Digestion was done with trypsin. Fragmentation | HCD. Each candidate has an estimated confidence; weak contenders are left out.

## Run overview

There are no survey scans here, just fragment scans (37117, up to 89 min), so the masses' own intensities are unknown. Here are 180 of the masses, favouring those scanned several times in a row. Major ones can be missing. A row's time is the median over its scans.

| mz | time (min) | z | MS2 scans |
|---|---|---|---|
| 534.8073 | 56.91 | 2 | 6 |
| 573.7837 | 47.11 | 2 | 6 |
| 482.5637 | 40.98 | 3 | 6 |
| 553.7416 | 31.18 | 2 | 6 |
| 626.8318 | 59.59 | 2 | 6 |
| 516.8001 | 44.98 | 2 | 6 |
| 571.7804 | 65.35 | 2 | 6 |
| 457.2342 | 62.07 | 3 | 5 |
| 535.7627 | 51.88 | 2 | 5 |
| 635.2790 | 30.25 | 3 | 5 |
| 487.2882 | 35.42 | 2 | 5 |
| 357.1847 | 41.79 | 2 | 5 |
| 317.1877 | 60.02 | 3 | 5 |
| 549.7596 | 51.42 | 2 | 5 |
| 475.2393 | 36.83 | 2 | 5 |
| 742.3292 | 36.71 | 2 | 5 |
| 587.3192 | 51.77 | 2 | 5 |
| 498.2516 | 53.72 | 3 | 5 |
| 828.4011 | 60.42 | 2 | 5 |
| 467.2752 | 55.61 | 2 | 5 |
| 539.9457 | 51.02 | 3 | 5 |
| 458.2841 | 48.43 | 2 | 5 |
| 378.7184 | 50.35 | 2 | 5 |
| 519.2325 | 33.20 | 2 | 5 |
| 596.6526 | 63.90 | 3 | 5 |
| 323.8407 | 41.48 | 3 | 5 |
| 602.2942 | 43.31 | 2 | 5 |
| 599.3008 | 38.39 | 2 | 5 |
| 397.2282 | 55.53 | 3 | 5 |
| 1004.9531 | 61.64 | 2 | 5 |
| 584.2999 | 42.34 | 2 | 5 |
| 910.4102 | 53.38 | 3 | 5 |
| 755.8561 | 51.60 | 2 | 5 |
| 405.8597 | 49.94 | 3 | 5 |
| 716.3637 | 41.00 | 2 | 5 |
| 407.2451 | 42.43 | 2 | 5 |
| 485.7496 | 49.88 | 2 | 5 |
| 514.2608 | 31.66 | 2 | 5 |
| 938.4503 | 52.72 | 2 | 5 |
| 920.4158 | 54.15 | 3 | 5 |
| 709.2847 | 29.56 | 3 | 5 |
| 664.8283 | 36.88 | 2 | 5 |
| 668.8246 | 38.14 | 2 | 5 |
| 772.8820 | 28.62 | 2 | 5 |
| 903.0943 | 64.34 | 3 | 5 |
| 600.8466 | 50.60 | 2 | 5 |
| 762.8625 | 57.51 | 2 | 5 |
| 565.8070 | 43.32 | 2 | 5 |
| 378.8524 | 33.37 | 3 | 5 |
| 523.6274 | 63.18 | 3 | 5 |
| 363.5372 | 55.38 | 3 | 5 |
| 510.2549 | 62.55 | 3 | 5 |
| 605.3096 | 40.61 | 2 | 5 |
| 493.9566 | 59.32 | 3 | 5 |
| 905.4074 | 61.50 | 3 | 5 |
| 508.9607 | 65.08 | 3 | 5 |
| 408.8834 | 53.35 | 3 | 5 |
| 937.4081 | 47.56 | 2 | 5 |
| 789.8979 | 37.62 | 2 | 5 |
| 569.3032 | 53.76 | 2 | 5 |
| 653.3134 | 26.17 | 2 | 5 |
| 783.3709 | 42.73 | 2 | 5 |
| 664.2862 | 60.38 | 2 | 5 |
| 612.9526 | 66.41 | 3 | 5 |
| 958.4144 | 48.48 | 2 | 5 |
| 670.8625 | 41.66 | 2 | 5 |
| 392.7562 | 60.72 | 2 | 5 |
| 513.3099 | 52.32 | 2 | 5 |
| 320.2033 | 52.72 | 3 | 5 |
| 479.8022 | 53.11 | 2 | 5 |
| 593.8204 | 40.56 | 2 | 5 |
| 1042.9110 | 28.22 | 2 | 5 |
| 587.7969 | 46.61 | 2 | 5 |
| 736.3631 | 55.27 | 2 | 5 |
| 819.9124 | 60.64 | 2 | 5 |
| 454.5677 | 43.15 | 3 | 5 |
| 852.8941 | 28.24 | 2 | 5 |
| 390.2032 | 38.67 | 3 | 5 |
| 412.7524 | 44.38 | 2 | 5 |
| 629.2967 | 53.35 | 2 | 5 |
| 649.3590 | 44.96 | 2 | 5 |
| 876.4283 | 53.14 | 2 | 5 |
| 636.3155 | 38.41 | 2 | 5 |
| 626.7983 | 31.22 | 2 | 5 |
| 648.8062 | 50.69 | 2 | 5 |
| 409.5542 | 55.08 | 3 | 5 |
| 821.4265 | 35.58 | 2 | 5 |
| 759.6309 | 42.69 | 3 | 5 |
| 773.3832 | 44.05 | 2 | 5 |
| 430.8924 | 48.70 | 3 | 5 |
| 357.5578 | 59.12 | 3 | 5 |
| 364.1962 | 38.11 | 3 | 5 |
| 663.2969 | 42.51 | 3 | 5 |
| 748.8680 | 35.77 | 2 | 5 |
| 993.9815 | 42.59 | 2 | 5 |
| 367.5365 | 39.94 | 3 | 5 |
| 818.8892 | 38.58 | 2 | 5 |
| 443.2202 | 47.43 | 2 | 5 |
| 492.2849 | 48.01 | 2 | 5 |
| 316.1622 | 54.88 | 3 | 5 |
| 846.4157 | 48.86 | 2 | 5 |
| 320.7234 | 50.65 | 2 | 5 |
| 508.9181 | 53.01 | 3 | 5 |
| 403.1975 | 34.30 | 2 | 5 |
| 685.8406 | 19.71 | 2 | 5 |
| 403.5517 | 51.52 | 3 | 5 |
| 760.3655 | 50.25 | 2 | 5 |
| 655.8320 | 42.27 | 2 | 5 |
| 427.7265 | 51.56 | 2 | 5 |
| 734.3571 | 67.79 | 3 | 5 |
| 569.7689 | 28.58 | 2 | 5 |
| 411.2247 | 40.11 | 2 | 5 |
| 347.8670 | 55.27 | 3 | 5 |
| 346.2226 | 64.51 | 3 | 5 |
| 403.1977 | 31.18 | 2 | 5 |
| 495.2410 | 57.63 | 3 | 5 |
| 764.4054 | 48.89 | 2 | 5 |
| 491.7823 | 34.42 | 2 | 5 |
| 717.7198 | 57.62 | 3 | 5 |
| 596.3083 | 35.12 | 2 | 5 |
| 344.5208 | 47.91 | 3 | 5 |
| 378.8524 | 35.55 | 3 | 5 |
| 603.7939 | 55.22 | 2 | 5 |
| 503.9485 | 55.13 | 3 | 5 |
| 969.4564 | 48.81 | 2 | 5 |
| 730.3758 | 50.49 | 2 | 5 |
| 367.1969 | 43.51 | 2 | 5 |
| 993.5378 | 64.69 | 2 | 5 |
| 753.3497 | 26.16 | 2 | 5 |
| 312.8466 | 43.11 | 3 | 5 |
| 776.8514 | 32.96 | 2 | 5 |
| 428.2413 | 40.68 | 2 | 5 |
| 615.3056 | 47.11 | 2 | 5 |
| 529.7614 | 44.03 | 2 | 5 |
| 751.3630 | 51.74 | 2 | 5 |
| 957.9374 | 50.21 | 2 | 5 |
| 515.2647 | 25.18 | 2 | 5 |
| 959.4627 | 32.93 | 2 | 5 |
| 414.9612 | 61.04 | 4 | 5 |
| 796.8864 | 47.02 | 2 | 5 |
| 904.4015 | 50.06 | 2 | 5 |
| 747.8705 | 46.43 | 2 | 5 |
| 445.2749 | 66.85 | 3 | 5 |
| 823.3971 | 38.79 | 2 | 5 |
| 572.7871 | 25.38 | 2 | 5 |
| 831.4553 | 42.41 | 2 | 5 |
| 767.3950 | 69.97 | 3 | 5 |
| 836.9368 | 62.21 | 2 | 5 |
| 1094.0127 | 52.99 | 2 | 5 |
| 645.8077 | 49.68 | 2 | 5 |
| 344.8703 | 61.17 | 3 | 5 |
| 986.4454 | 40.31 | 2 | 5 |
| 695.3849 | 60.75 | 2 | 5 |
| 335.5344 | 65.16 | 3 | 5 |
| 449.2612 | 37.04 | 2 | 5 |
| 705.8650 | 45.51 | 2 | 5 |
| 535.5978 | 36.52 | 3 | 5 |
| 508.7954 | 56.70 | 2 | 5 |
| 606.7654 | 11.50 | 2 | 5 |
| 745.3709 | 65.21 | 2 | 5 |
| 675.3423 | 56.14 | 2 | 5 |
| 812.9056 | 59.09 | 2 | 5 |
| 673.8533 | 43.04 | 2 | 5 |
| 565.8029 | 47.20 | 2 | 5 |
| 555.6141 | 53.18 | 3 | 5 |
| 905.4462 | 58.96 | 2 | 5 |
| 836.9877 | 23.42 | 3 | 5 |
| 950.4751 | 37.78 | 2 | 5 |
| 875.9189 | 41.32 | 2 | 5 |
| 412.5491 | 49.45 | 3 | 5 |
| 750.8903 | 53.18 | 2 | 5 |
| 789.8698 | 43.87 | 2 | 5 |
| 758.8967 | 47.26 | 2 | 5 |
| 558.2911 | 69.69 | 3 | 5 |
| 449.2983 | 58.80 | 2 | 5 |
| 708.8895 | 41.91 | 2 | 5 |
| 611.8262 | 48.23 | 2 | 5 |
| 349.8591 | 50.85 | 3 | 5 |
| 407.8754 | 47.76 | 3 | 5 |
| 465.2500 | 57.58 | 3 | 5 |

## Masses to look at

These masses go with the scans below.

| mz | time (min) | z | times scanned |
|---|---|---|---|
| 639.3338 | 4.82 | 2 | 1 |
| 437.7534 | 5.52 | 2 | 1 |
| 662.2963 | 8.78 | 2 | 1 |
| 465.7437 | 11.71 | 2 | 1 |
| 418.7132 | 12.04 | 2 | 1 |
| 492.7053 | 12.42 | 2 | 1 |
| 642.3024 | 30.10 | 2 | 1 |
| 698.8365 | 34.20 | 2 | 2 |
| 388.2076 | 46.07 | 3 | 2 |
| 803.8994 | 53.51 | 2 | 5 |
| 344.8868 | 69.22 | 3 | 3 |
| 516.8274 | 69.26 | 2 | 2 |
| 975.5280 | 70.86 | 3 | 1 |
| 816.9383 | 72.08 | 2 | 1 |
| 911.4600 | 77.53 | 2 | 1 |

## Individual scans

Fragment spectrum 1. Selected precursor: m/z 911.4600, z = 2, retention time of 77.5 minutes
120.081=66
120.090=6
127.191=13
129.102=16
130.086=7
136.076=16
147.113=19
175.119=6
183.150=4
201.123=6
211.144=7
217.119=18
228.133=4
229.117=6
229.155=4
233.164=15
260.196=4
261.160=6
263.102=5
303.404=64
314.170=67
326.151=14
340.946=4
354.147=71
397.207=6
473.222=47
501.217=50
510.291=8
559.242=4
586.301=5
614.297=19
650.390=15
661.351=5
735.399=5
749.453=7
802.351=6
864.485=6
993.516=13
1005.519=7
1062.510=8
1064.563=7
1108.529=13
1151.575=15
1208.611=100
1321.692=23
Ion assignments: 147.113 y1 +K, 260.196 y2 +L, 650.390 y5 +KDF, 749.453 y6 +V, 864.485 y7 +D, 993.516 y8 +E, 1064.563 y9 +A, 1151.575 y10 +S, 1208.611 y11 +G, 1321.692 y12 +I, 661.351 y12++, 354.147 b3 +C(pyrocam)PI, 501.217 b4 +F, 614.297 b5 +I, 129.102 y1-H2O, 130.086 y1-NH3, 326.151 a3, 473.222 a4, 586.301 a5, 183.150 PI-CO internal, 211.144 PI internal, 233.164 IF-CO internal, 261.160 IF internal, 263.102 DF internal, 120.081 immonium F
Match: C(pyrocam)PIFIGSAEDVKDFLK, 70%

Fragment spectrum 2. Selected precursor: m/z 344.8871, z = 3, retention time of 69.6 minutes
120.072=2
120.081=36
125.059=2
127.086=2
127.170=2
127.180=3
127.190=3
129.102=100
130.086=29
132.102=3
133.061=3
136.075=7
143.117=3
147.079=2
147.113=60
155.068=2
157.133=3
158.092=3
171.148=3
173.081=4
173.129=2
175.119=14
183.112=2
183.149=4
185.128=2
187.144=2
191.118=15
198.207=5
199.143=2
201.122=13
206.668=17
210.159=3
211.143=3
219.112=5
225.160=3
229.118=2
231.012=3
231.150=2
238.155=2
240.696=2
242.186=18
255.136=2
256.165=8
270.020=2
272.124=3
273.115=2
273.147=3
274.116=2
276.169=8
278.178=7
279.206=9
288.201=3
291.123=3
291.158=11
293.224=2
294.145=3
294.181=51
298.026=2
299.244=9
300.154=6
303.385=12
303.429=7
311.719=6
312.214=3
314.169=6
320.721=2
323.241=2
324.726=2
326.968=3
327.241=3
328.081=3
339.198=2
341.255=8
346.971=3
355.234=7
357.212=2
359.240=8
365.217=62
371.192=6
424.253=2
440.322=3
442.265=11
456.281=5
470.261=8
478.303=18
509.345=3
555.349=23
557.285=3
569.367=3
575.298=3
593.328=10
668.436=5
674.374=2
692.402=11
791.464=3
Ion assignments: 147.113 y1 +K, 294.181 y2 +F, 365.217 y3 +A, 183.112 y3++, 478.303 y4 +L, 593.328 y5 +D, 692.402 y6 +V, 791.464 y7 +V, 242.186 b2 +LK, 341.255 b3 +V, 440.322 b4 +V, 555.349 b5 +D, 278.178 b5++, 668.436 b6 +L, 129.102 y1-H2O, 130.086 y1-NH3, 276.169 y2-H2O, 225.160 b2-NH3, 323.241 b3-H2O, 157.133 LA-CO internal, 171.148 VV-CO internal, 185.128 LA internal, 191.118 AF-CO internal, 199.143 VV internal, 201.122 DL-CO internal, 219.112 AF internal, 229.118 DL internal, 300.154 DLA internal, 314.169 VVD internal, 327.241 KVV internal, 442.265 KVVD internal, 120.081 immonium F
Match: LKVVDLAFK, 99%

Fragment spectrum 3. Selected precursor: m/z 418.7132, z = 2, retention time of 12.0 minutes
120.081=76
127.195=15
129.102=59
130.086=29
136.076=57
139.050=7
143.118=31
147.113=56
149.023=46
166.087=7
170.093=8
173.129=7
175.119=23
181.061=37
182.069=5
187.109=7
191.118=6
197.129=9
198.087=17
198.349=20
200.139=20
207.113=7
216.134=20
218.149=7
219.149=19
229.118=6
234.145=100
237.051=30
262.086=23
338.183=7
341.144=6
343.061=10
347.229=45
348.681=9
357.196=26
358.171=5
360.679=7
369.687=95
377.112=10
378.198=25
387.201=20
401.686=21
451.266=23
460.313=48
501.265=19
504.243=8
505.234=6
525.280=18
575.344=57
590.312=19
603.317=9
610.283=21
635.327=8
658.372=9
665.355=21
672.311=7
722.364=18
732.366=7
Ion assignments: 147.113 y1 +K, 234.145 y2 +S, 347.229 y3 +L, 460.313 y4 +L, 575.344 y5 +D, 262.086 b2 +NM(ox), 377.112 b3 +D, 129.102 y1-H2O, 130.086 y1-NH3, 216.134 y2-H2O, 658.372 y6-CH4SO, 198.087 b2-CH4SO
Match: NM(ox)DLLSK, 99%

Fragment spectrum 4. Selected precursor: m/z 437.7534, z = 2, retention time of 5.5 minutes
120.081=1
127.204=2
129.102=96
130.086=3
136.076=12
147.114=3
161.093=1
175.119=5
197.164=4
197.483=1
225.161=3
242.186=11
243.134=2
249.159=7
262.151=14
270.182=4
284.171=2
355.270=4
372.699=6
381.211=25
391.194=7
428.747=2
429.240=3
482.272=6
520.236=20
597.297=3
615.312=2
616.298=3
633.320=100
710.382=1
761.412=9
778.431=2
Ion assignments: 175.119 y1 +R, 262.151 y2 +S, 391.194 y3 +E, 520.236 y4 +E, 633.320 y5 +L, 761.412 y6 +K, 381.211 y6++, 242.186 b2 +LK, 355.270 b3 +L, 615.312 y5-H2O, 616.298 y5-NH3, 372.699 y6-NH3++, 225.161 b2-NH3, 428.747 precursor-H2O++, 429.240 precursor-NH3++, 243.134 LE internal
Match: LKLEESR, 90%

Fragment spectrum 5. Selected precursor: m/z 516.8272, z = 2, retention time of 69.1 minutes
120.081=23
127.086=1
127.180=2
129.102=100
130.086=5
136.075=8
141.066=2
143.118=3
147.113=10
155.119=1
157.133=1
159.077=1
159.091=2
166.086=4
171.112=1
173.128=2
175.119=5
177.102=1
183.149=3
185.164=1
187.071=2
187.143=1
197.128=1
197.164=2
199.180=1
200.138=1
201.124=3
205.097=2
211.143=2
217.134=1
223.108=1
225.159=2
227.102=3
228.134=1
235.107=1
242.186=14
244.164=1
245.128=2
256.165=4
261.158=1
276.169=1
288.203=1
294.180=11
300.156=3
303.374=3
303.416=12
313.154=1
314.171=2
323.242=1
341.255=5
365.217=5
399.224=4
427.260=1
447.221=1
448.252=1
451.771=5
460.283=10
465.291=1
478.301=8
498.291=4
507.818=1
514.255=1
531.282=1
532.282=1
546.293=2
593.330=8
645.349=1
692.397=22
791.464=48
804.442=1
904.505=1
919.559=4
The same neutral mass as scan 2, at another charge. Shared peaks include that scan's b3, y1, y2, y3, y4, y5, y6 and y7.
Ion assignments: 147.113 y1 +K, 294.180 y2 +F, 365.217 y3 +A, 478.301 y4 +L, 593.330 y5 +D, 692.397 y6 +V, 791.464 y7 +V, 919.559 y8 +K, 460.283 y8++, 242.186 b2 +LK, 341.255 b3 +V, 129.102 y1-H2O, 130.086 y1-NH3, 276.169 y2-H2O, 451.771 y8-NH3++, 225.159 b2-NH3, 323.242 b3-H2O, 507.818 precursor-H2O++, 300.156 DLA internal, 314.171 VVD internal, 399.224 VDLA internal, 447.221 DLAF internal, 120.081 immonium F
Match: LKVVDLAFK, 99%

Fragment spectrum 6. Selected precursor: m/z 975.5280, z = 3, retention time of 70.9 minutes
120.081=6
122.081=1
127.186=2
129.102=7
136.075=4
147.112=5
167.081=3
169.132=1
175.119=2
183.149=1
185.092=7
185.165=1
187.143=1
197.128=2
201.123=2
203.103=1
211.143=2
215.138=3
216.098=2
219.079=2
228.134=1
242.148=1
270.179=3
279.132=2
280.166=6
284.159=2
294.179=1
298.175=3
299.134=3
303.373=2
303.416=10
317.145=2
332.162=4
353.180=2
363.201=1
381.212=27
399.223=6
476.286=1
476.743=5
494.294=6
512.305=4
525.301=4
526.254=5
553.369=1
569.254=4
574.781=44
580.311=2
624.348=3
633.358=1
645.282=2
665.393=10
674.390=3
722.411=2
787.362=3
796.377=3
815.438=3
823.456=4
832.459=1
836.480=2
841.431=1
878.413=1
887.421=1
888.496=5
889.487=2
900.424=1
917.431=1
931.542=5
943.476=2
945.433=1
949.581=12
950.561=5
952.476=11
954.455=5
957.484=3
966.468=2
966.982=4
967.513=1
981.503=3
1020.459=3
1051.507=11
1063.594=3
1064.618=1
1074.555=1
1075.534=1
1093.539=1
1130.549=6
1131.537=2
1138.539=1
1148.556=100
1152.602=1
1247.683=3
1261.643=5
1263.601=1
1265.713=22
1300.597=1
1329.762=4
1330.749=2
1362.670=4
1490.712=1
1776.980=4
Ion assignments: 147.112 y1 +K, 580.311 y6, 796.377 y8 +TD, 954.455 y10 +SA, 1051.507 y11 +P, 526.254 y11++, 1148.556 y12 +P, 574.781 y12++, 1261.643 y13 +L, 1362.670 y14 +T, 203.103 b2 +TT, 317.145 b3 +N, 841.431 b8, 1265.713 b12, 633.358 b12++, 832.459 b16++, 1776.980 b17 +L, 129.102 y1-H2O, 1130.549 y12-H2O, 1131.537 y12-NH3, 185.092 b2-H2O, 299.134 b3-H2O, 1247.683 b12-H2O, 624.348 b12-H2O++, 823.456 b16-H2O++, 183.149 PL-CO internal, 187.143 LT-CO internal, 197.128 LT-H2O internal, 201.123 SI internal, 211.143 PL internal, 215.138 LT internal, 216.098 TN internal, 280.166 IPS-H2O internal, 298.175 IPS internal, 353.180 PPSA internal, 399.223 TIPS internal, 512.305 PSITL internal, 525.301 PPTSK(me) internal, 569.254 PPSATD internal, 120.081 immonium F
Match: TTNPPTSK(me)PLTIPSITLPPSATDAFSAGK, 35%

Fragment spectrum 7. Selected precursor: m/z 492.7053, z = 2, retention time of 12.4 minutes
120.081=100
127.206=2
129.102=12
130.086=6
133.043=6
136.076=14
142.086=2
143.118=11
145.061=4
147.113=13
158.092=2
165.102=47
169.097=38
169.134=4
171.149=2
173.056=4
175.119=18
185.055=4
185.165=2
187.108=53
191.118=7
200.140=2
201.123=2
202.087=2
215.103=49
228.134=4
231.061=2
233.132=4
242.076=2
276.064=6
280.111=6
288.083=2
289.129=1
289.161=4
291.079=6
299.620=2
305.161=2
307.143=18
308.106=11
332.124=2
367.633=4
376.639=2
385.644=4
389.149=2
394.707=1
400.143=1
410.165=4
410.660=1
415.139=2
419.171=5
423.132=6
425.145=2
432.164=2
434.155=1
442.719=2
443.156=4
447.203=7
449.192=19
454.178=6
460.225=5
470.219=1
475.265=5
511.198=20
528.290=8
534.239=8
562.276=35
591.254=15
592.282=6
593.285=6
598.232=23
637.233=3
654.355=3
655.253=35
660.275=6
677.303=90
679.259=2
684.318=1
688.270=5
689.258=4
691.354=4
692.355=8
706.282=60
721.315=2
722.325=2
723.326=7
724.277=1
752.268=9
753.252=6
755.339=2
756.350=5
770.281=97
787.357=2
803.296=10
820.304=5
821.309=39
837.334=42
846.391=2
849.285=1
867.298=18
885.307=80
Ion assignments: 175.119 y1 +R, 289.161 y2 +N, 449.192 y3 +C(cam), 562.276 y4 +L, 677.303 y5 +D, 837.334 y6 +C(cam), 419.171 y6++, 308.106 b2 +FC(cam), 423.132 b3 +D, 158.092 y1-NH3, 432.164 y3-NH3, 660.275 y5-NH3, 820.304 y6-NH3, 410.165 y6-H2O++, 410.660 y6-NH3++, 280.111 a2, 389.149 C(cam)DL internal, 120.081 immonium F, 133.043 immonium C(cam)
Match: FC(cam)DLC(cam)NR, 99%

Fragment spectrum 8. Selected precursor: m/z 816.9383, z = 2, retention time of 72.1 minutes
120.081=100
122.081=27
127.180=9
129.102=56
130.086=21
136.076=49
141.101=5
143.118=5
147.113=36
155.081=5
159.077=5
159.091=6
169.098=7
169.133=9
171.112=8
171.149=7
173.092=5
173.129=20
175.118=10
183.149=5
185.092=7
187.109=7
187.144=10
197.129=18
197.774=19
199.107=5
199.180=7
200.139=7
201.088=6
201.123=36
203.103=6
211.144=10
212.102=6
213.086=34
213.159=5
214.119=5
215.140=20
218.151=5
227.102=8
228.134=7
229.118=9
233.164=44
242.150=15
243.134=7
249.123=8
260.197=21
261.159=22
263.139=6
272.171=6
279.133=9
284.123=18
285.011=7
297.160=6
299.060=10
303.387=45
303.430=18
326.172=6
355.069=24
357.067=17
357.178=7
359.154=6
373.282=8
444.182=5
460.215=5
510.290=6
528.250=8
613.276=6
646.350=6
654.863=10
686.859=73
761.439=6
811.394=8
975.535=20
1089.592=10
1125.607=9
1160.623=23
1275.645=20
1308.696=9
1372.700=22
Ion assignments: 147.113 y1 +K, 260.197 y2 +L, 373.282 y3 +L, 1089.592 y9, 1160.623 y10 +A, 1275.645 y11 +D, 1372.700 y12 +P, 686.859 y12++, 261.159 b2 +FL, 129.102 y1-H2O, 130.086 y1-NH3, 654.863 y12-CH4SO++, 233.164 a2, 284.123 PDA internal, 326.172 LPD internal, 120.081 immonium F
Match: FLPDANDVM(ox)QLLLK, 90%

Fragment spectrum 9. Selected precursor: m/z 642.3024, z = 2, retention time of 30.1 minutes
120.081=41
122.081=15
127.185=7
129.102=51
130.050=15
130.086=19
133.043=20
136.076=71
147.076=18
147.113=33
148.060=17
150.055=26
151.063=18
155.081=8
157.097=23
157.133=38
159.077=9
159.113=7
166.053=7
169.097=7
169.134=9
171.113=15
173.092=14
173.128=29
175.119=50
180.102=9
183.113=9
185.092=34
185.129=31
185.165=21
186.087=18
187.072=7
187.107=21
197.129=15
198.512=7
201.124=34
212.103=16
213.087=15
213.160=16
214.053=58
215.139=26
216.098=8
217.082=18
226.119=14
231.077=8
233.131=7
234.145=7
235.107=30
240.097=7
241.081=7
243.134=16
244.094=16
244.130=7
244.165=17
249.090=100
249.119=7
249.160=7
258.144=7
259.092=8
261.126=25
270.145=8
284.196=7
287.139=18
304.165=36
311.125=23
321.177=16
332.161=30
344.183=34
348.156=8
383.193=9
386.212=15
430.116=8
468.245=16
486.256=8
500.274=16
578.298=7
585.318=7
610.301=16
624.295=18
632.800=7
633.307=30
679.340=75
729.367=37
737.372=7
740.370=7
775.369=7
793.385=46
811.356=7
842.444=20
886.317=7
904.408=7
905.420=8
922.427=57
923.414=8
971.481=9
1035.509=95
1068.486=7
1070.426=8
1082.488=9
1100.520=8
Ion assignments: 147.113 y1 +K, 234.145 y2 +S, 321.177 y3 +S, 468.245 y4 +F, 679.340 y6 +PN, 793.385 y7 +N, 922.427 y8 +E, 1035.509 y9 +I, 249.090 b2 +TM(ox), 129.102 y1-H2O, 130.086 y1-NH3, 775.369 y7-H2O, 904.408 y8-H2O, 185.092 b2-CH4SO, 231.077 b2-H2O, 610.301 precursor-CH4SO++, 120.081 immonium F, 905.420 y8-H2O isotope
Match: TM(ox)IENPNFSSK, 99%

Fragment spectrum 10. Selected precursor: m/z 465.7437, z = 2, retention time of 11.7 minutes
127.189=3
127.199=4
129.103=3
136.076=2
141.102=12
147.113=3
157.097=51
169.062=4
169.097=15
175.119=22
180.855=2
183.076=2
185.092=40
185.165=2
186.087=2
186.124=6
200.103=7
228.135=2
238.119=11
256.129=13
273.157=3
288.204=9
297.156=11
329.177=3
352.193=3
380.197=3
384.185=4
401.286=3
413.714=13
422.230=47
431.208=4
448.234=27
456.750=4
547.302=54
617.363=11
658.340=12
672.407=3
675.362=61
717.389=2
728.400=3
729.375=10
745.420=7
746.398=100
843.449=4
Ion assignments: 175.119 y1 +R, 288.204 y2 +I, 448.234 y3 +C(cam), 547.302 y4 +V, 675.362 y5 +Q, 746.398 y6 +A, 843.449 y7 +P, 422.230 y7++, 185.092 b2 +SP, 256.129 b3 +A, 384.185 b4 +Q, 431.208 y3-NH3, 658.340 y5-NH3, 729.375 y6-NH3, 413.714 y7-NH3++, 238.119 b3-H2O, 157.097 a2, 228.135 a3, 141.102 PA-CO internal, 169.097 PA internal, 200.103 AQ internal, 297.156 PAQ internal
Match: SPAQVC(cam)IR, 85% or SPAQVC(cam)LR, 10%
The I/L forms fit the peaks equally well.

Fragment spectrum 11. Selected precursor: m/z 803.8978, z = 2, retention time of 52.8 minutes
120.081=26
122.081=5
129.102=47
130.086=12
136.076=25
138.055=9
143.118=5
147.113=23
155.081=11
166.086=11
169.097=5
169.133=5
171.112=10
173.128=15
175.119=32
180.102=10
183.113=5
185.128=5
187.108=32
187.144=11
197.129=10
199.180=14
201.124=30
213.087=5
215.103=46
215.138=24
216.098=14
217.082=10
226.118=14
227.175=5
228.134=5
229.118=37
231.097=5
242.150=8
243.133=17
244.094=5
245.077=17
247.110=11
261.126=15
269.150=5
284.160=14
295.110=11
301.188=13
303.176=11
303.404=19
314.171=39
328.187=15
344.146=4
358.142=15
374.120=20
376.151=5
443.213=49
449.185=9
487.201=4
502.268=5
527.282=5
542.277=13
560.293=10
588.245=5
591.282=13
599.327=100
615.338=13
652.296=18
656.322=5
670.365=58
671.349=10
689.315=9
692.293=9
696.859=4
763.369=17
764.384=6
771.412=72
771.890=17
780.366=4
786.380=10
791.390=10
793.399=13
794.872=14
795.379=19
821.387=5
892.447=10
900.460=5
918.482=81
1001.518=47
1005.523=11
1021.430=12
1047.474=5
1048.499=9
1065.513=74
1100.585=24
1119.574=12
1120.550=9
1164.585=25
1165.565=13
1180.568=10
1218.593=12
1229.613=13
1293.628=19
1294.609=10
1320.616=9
Ion assignments: 175.119 y1 +R, 303.176 y3 +GA, 502.268 y5 +AQ, 599.327 y6 +P, 670.365 y7 +A, 771.412 y8 +T, 918.482 y9 +F, 1065.513 y10 +M(ox), 1164.585 y11 +V, 1293.628 y12 +E, 696.859 y13++ +V, 215.103 b2 +DV, 314.171 b3 +V, 443.213 b4 +E, 542.277 b5 +V, 689.315 b6 +M(ox), 900.460 y9-H2O, 1001.518 y10-CH4SO, 1048.499 y10-NH3, 1100.585 y11-CH4SO, 187.108 a2, 795.379 precursor-NH3++, 169.097 AP internal, 201.124 VE-CO internal, 229.118 VE internal, 247.110 VM(ox) internal, 295.110 M(ox)F internal, 328.187 VVE internal, 358.142 EVM(ox)-H2O internal, 376.151 EVM(ox) internal, 120.081 immonium F
Match: DVVEVM(ox)FTAPAQGAR, 99%

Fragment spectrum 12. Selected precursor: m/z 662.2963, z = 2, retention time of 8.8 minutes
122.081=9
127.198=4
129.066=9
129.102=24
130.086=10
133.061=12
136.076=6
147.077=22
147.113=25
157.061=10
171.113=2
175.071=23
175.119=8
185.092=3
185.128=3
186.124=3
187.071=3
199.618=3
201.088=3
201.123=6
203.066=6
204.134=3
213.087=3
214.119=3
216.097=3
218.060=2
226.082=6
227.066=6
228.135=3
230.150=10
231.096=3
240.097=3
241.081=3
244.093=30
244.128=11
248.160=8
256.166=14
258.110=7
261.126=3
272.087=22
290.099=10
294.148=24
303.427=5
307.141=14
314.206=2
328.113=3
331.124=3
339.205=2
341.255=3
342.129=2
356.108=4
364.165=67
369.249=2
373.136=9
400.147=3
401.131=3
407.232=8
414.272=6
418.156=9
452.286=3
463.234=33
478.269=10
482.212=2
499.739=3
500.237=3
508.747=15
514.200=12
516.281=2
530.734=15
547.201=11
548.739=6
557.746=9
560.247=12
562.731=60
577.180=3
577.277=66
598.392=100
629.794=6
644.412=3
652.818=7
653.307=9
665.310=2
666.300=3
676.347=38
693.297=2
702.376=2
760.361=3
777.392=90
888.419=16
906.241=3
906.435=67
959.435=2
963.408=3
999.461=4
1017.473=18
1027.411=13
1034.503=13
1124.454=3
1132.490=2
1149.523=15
Ion assignments: 147.113 y1 +K, 307.141 y2 +C(cam), 364.165 y3 +G, 463.234 y4 +V, 577.277 y5 +N, 676.347 y6 +V, 777.392 y7 +T, 906.435 y8 +E, 1034.503 y9 +Q, 1149.523 y10 +D, 175.071 b2 +SS, 290.099 b3 +D, 418.156 b4 +Q, 547.201 b5 +E, 129.102 y1-H2O, 130.086 y1-NH3, 560.247 y5-NH3, 760.361 y7-NH3, 888.419 y8-H2O, 1017.473 y9-NH3, 508.747 y9-H2O++, 1132.490 y10-NH3, 157.061 b2-H2O, 272.087 b3-H2O, 400.147 b4-H2O, 401.131 b4-NH3, 147.077 a2, 186.124 VN-CO internal, 201.123 TV internal, 203.066 SD internal, 213.087 ET-H2O internal, 214.119 VN internal, 216.097 DQ-CO internal, 218.060 GC(cam) internal, 231.096 ET internal, 240.097 QE-H2O internal, 244.093 DQ internal, 258.110 QE internal, 331.124 SDQ internal, 373.136 DQE internal
Match: SSDQETVNVGC(cam)K, 99%

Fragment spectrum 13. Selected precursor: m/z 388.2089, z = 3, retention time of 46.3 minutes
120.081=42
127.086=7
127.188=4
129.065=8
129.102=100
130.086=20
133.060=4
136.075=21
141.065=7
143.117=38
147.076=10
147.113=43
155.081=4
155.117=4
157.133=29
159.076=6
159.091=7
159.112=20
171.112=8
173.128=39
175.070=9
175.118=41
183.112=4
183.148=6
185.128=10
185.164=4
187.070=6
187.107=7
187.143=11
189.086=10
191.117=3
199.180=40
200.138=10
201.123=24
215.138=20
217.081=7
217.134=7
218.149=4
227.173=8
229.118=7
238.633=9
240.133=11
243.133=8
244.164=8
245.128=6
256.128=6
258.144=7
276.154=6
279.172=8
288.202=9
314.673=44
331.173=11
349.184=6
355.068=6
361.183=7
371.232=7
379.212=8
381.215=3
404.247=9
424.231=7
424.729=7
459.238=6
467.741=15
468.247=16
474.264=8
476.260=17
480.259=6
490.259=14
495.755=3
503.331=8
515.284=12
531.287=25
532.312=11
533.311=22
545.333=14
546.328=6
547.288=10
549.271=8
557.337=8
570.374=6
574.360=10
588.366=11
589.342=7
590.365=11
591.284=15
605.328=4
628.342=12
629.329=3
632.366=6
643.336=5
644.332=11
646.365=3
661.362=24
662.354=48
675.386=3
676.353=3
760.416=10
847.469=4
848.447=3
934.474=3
Ion assignments: 147.113 y1 +K, 276.154 y2 +E, 258.144 b2 +KE, 515.284 b4 +EK, 644.332 b5 +E, 379.212 b6++ +L, 129.102 y1-H2O, 130.086 y1-NH3, 240.133 b2-H2O
Match: KEEKELEEK as its M+1 isotope, 45%

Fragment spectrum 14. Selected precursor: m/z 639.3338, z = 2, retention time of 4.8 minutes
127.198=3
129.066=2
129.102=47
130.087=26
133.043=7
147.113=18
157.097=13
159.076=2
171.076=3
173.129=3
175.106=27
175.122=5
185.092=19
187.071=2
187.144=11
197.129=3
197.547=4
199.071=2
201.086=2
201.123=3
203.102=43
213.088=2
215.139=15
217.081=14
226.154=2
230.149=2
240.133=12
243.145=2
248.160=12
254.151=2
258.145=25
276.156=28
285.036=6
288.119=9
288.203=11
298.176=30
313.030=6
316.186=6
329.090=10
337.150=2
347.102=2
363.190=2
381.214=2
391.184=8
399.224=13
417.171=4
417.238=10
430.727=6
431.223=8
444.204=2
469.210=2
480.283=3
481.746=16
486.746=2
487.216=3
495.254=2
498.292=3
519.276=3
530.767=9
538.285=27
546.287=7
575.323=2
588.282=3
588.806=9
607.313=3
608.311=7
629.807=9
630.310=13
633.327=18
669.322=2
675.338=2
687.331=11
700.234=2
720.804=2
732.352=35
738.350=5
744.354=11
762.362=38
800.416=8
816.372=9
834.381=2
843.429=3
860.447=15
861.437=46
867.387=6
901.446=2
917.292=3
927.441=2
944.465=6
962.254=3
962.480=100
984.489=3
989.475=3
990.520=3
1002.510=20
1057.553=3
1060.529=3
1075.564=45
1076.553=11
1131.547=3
Ion assignments: 147.113 y1 +K, 276.156 y2 +E, 391.184 y3 +D, 519.276 y4 +K, 633.327 y5 +N, 762.362 y6 +E, 861.437 y7 +V, 431.223 y7++, 962.480 y8 +T, 481.746 y8++, 1075.564 y9 +I, 538.285 y9++, 588.806 y10++ +T, 203.102 b2 +TT, 316.186 b3 +I, 417.238 b4 +T, 1002.510 b9, 1131.547 b10 +E, 129.102 y1-H2O, 130.087 y1-NH3, 258.145 y2-H2O, 744.354 y6-H2O, 843.429 y7-H2O, 944.465 y8-H2O, 1057.553 y9-H2O, 185.092 b2-H2O, 298.176 b3-H2O, 399.224 b4-H2O, 498.292 b5-H2O, 984.489 b9-H2O, 175.106 a2, 173.129 TV-CO internal, 187.144 TI-CO internal, 197.129 TI-H2O internal, 201.123 TV internal, 215.139 TI internal, 243.145 NK internal, 487.216 ENKD internal
Match: TTITVENKDEK, 99%

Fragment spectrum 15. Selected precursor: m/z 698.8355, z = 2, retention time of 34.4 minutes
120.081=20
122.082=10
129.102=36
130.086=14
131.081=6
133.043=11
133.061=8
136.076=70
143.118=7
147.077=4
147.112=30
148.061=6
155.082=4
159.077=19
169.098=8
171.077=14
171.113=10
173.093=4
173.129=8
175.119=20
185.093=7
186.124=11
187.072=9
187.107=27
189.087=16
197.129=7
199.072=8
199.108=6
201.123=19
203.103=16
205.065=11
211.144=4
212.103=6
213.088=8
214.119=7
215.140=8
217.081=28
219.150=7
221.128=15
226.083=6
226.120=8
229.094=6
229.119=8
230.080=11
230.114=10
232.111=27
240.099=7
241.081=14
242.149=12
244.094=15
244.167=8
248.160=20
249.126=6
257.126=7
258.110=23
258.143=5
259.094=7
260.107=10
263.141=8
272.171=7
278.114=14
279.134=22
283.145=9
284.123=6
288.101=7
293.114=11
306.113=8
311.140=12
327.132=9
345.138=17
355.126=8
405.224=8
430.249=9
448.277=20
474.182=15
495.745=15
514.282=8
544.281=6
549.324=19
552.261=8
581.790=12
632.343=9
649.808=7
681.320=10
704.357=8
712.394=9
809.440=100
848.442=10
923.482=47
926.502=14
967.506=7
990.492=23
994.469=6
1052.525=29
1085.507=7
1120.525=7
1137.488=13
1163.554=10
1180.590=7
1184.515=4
Ion assignments: 147.112 y1 +K, 248.160 y2 +T, 448.277 y4 +SL, 549.324 y5 +T, 809.440 y7 +PY, 405.224 y7++, 923.482 y8 +N, 1052.525 y9 +E, 1180.590 y10 +Q, 217.081 b2 +TD, 345.138 b3 +Q, 474.182 b4 +E, 129.102 y1-H2O, 130.086 y1-NH3, 1163.554 y10-NH3, 581.790 y10-H2O++, 199.072 b2-H2O, 327.132 b3-H2O, 189.087 a2, 136.076 immonium Y
Match: TDQENPYTSLTK, 99%

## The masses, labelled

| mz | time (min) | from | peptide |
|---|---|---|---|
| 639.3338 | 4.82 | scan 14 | TTITVENKDEK |
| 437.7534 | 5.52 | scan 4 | LKLEESR |
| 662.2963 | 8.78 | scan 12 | SSDQETVNVGC(cam)K |
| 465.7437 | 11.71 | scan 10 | SPAQVC(cam)IR |
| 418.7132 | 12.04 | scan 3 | NM(ox)DLLSK |
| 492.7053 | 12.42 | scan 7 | FC(cam)DLC(cam)NR |
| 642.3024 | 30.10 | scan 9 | TM(ox)IENPNFSSK |
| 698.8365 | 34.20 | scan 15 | TDQENPYTSLTK |
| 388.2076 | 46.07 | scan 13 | KEEKELEEK as its M+1 isotope (only a guess) |
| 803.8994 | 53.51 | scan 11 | DVVEVM(ox)FTAPAQGAR |
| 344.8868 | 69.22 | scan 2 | LKVVDLAFK |
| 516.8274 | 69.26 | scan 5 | LKVVDLAFK |
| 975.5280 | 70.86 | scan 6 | TTNPPTSK(me)PLTIPSITLPPSATDAFSAGK (only a guess) |
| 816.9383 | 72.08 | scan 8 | FLPDANDVM(ox)QLLLK |
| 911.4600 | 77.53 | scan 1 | C(pyrocam)PIFIGSAEDVKDFLK (uncertain) |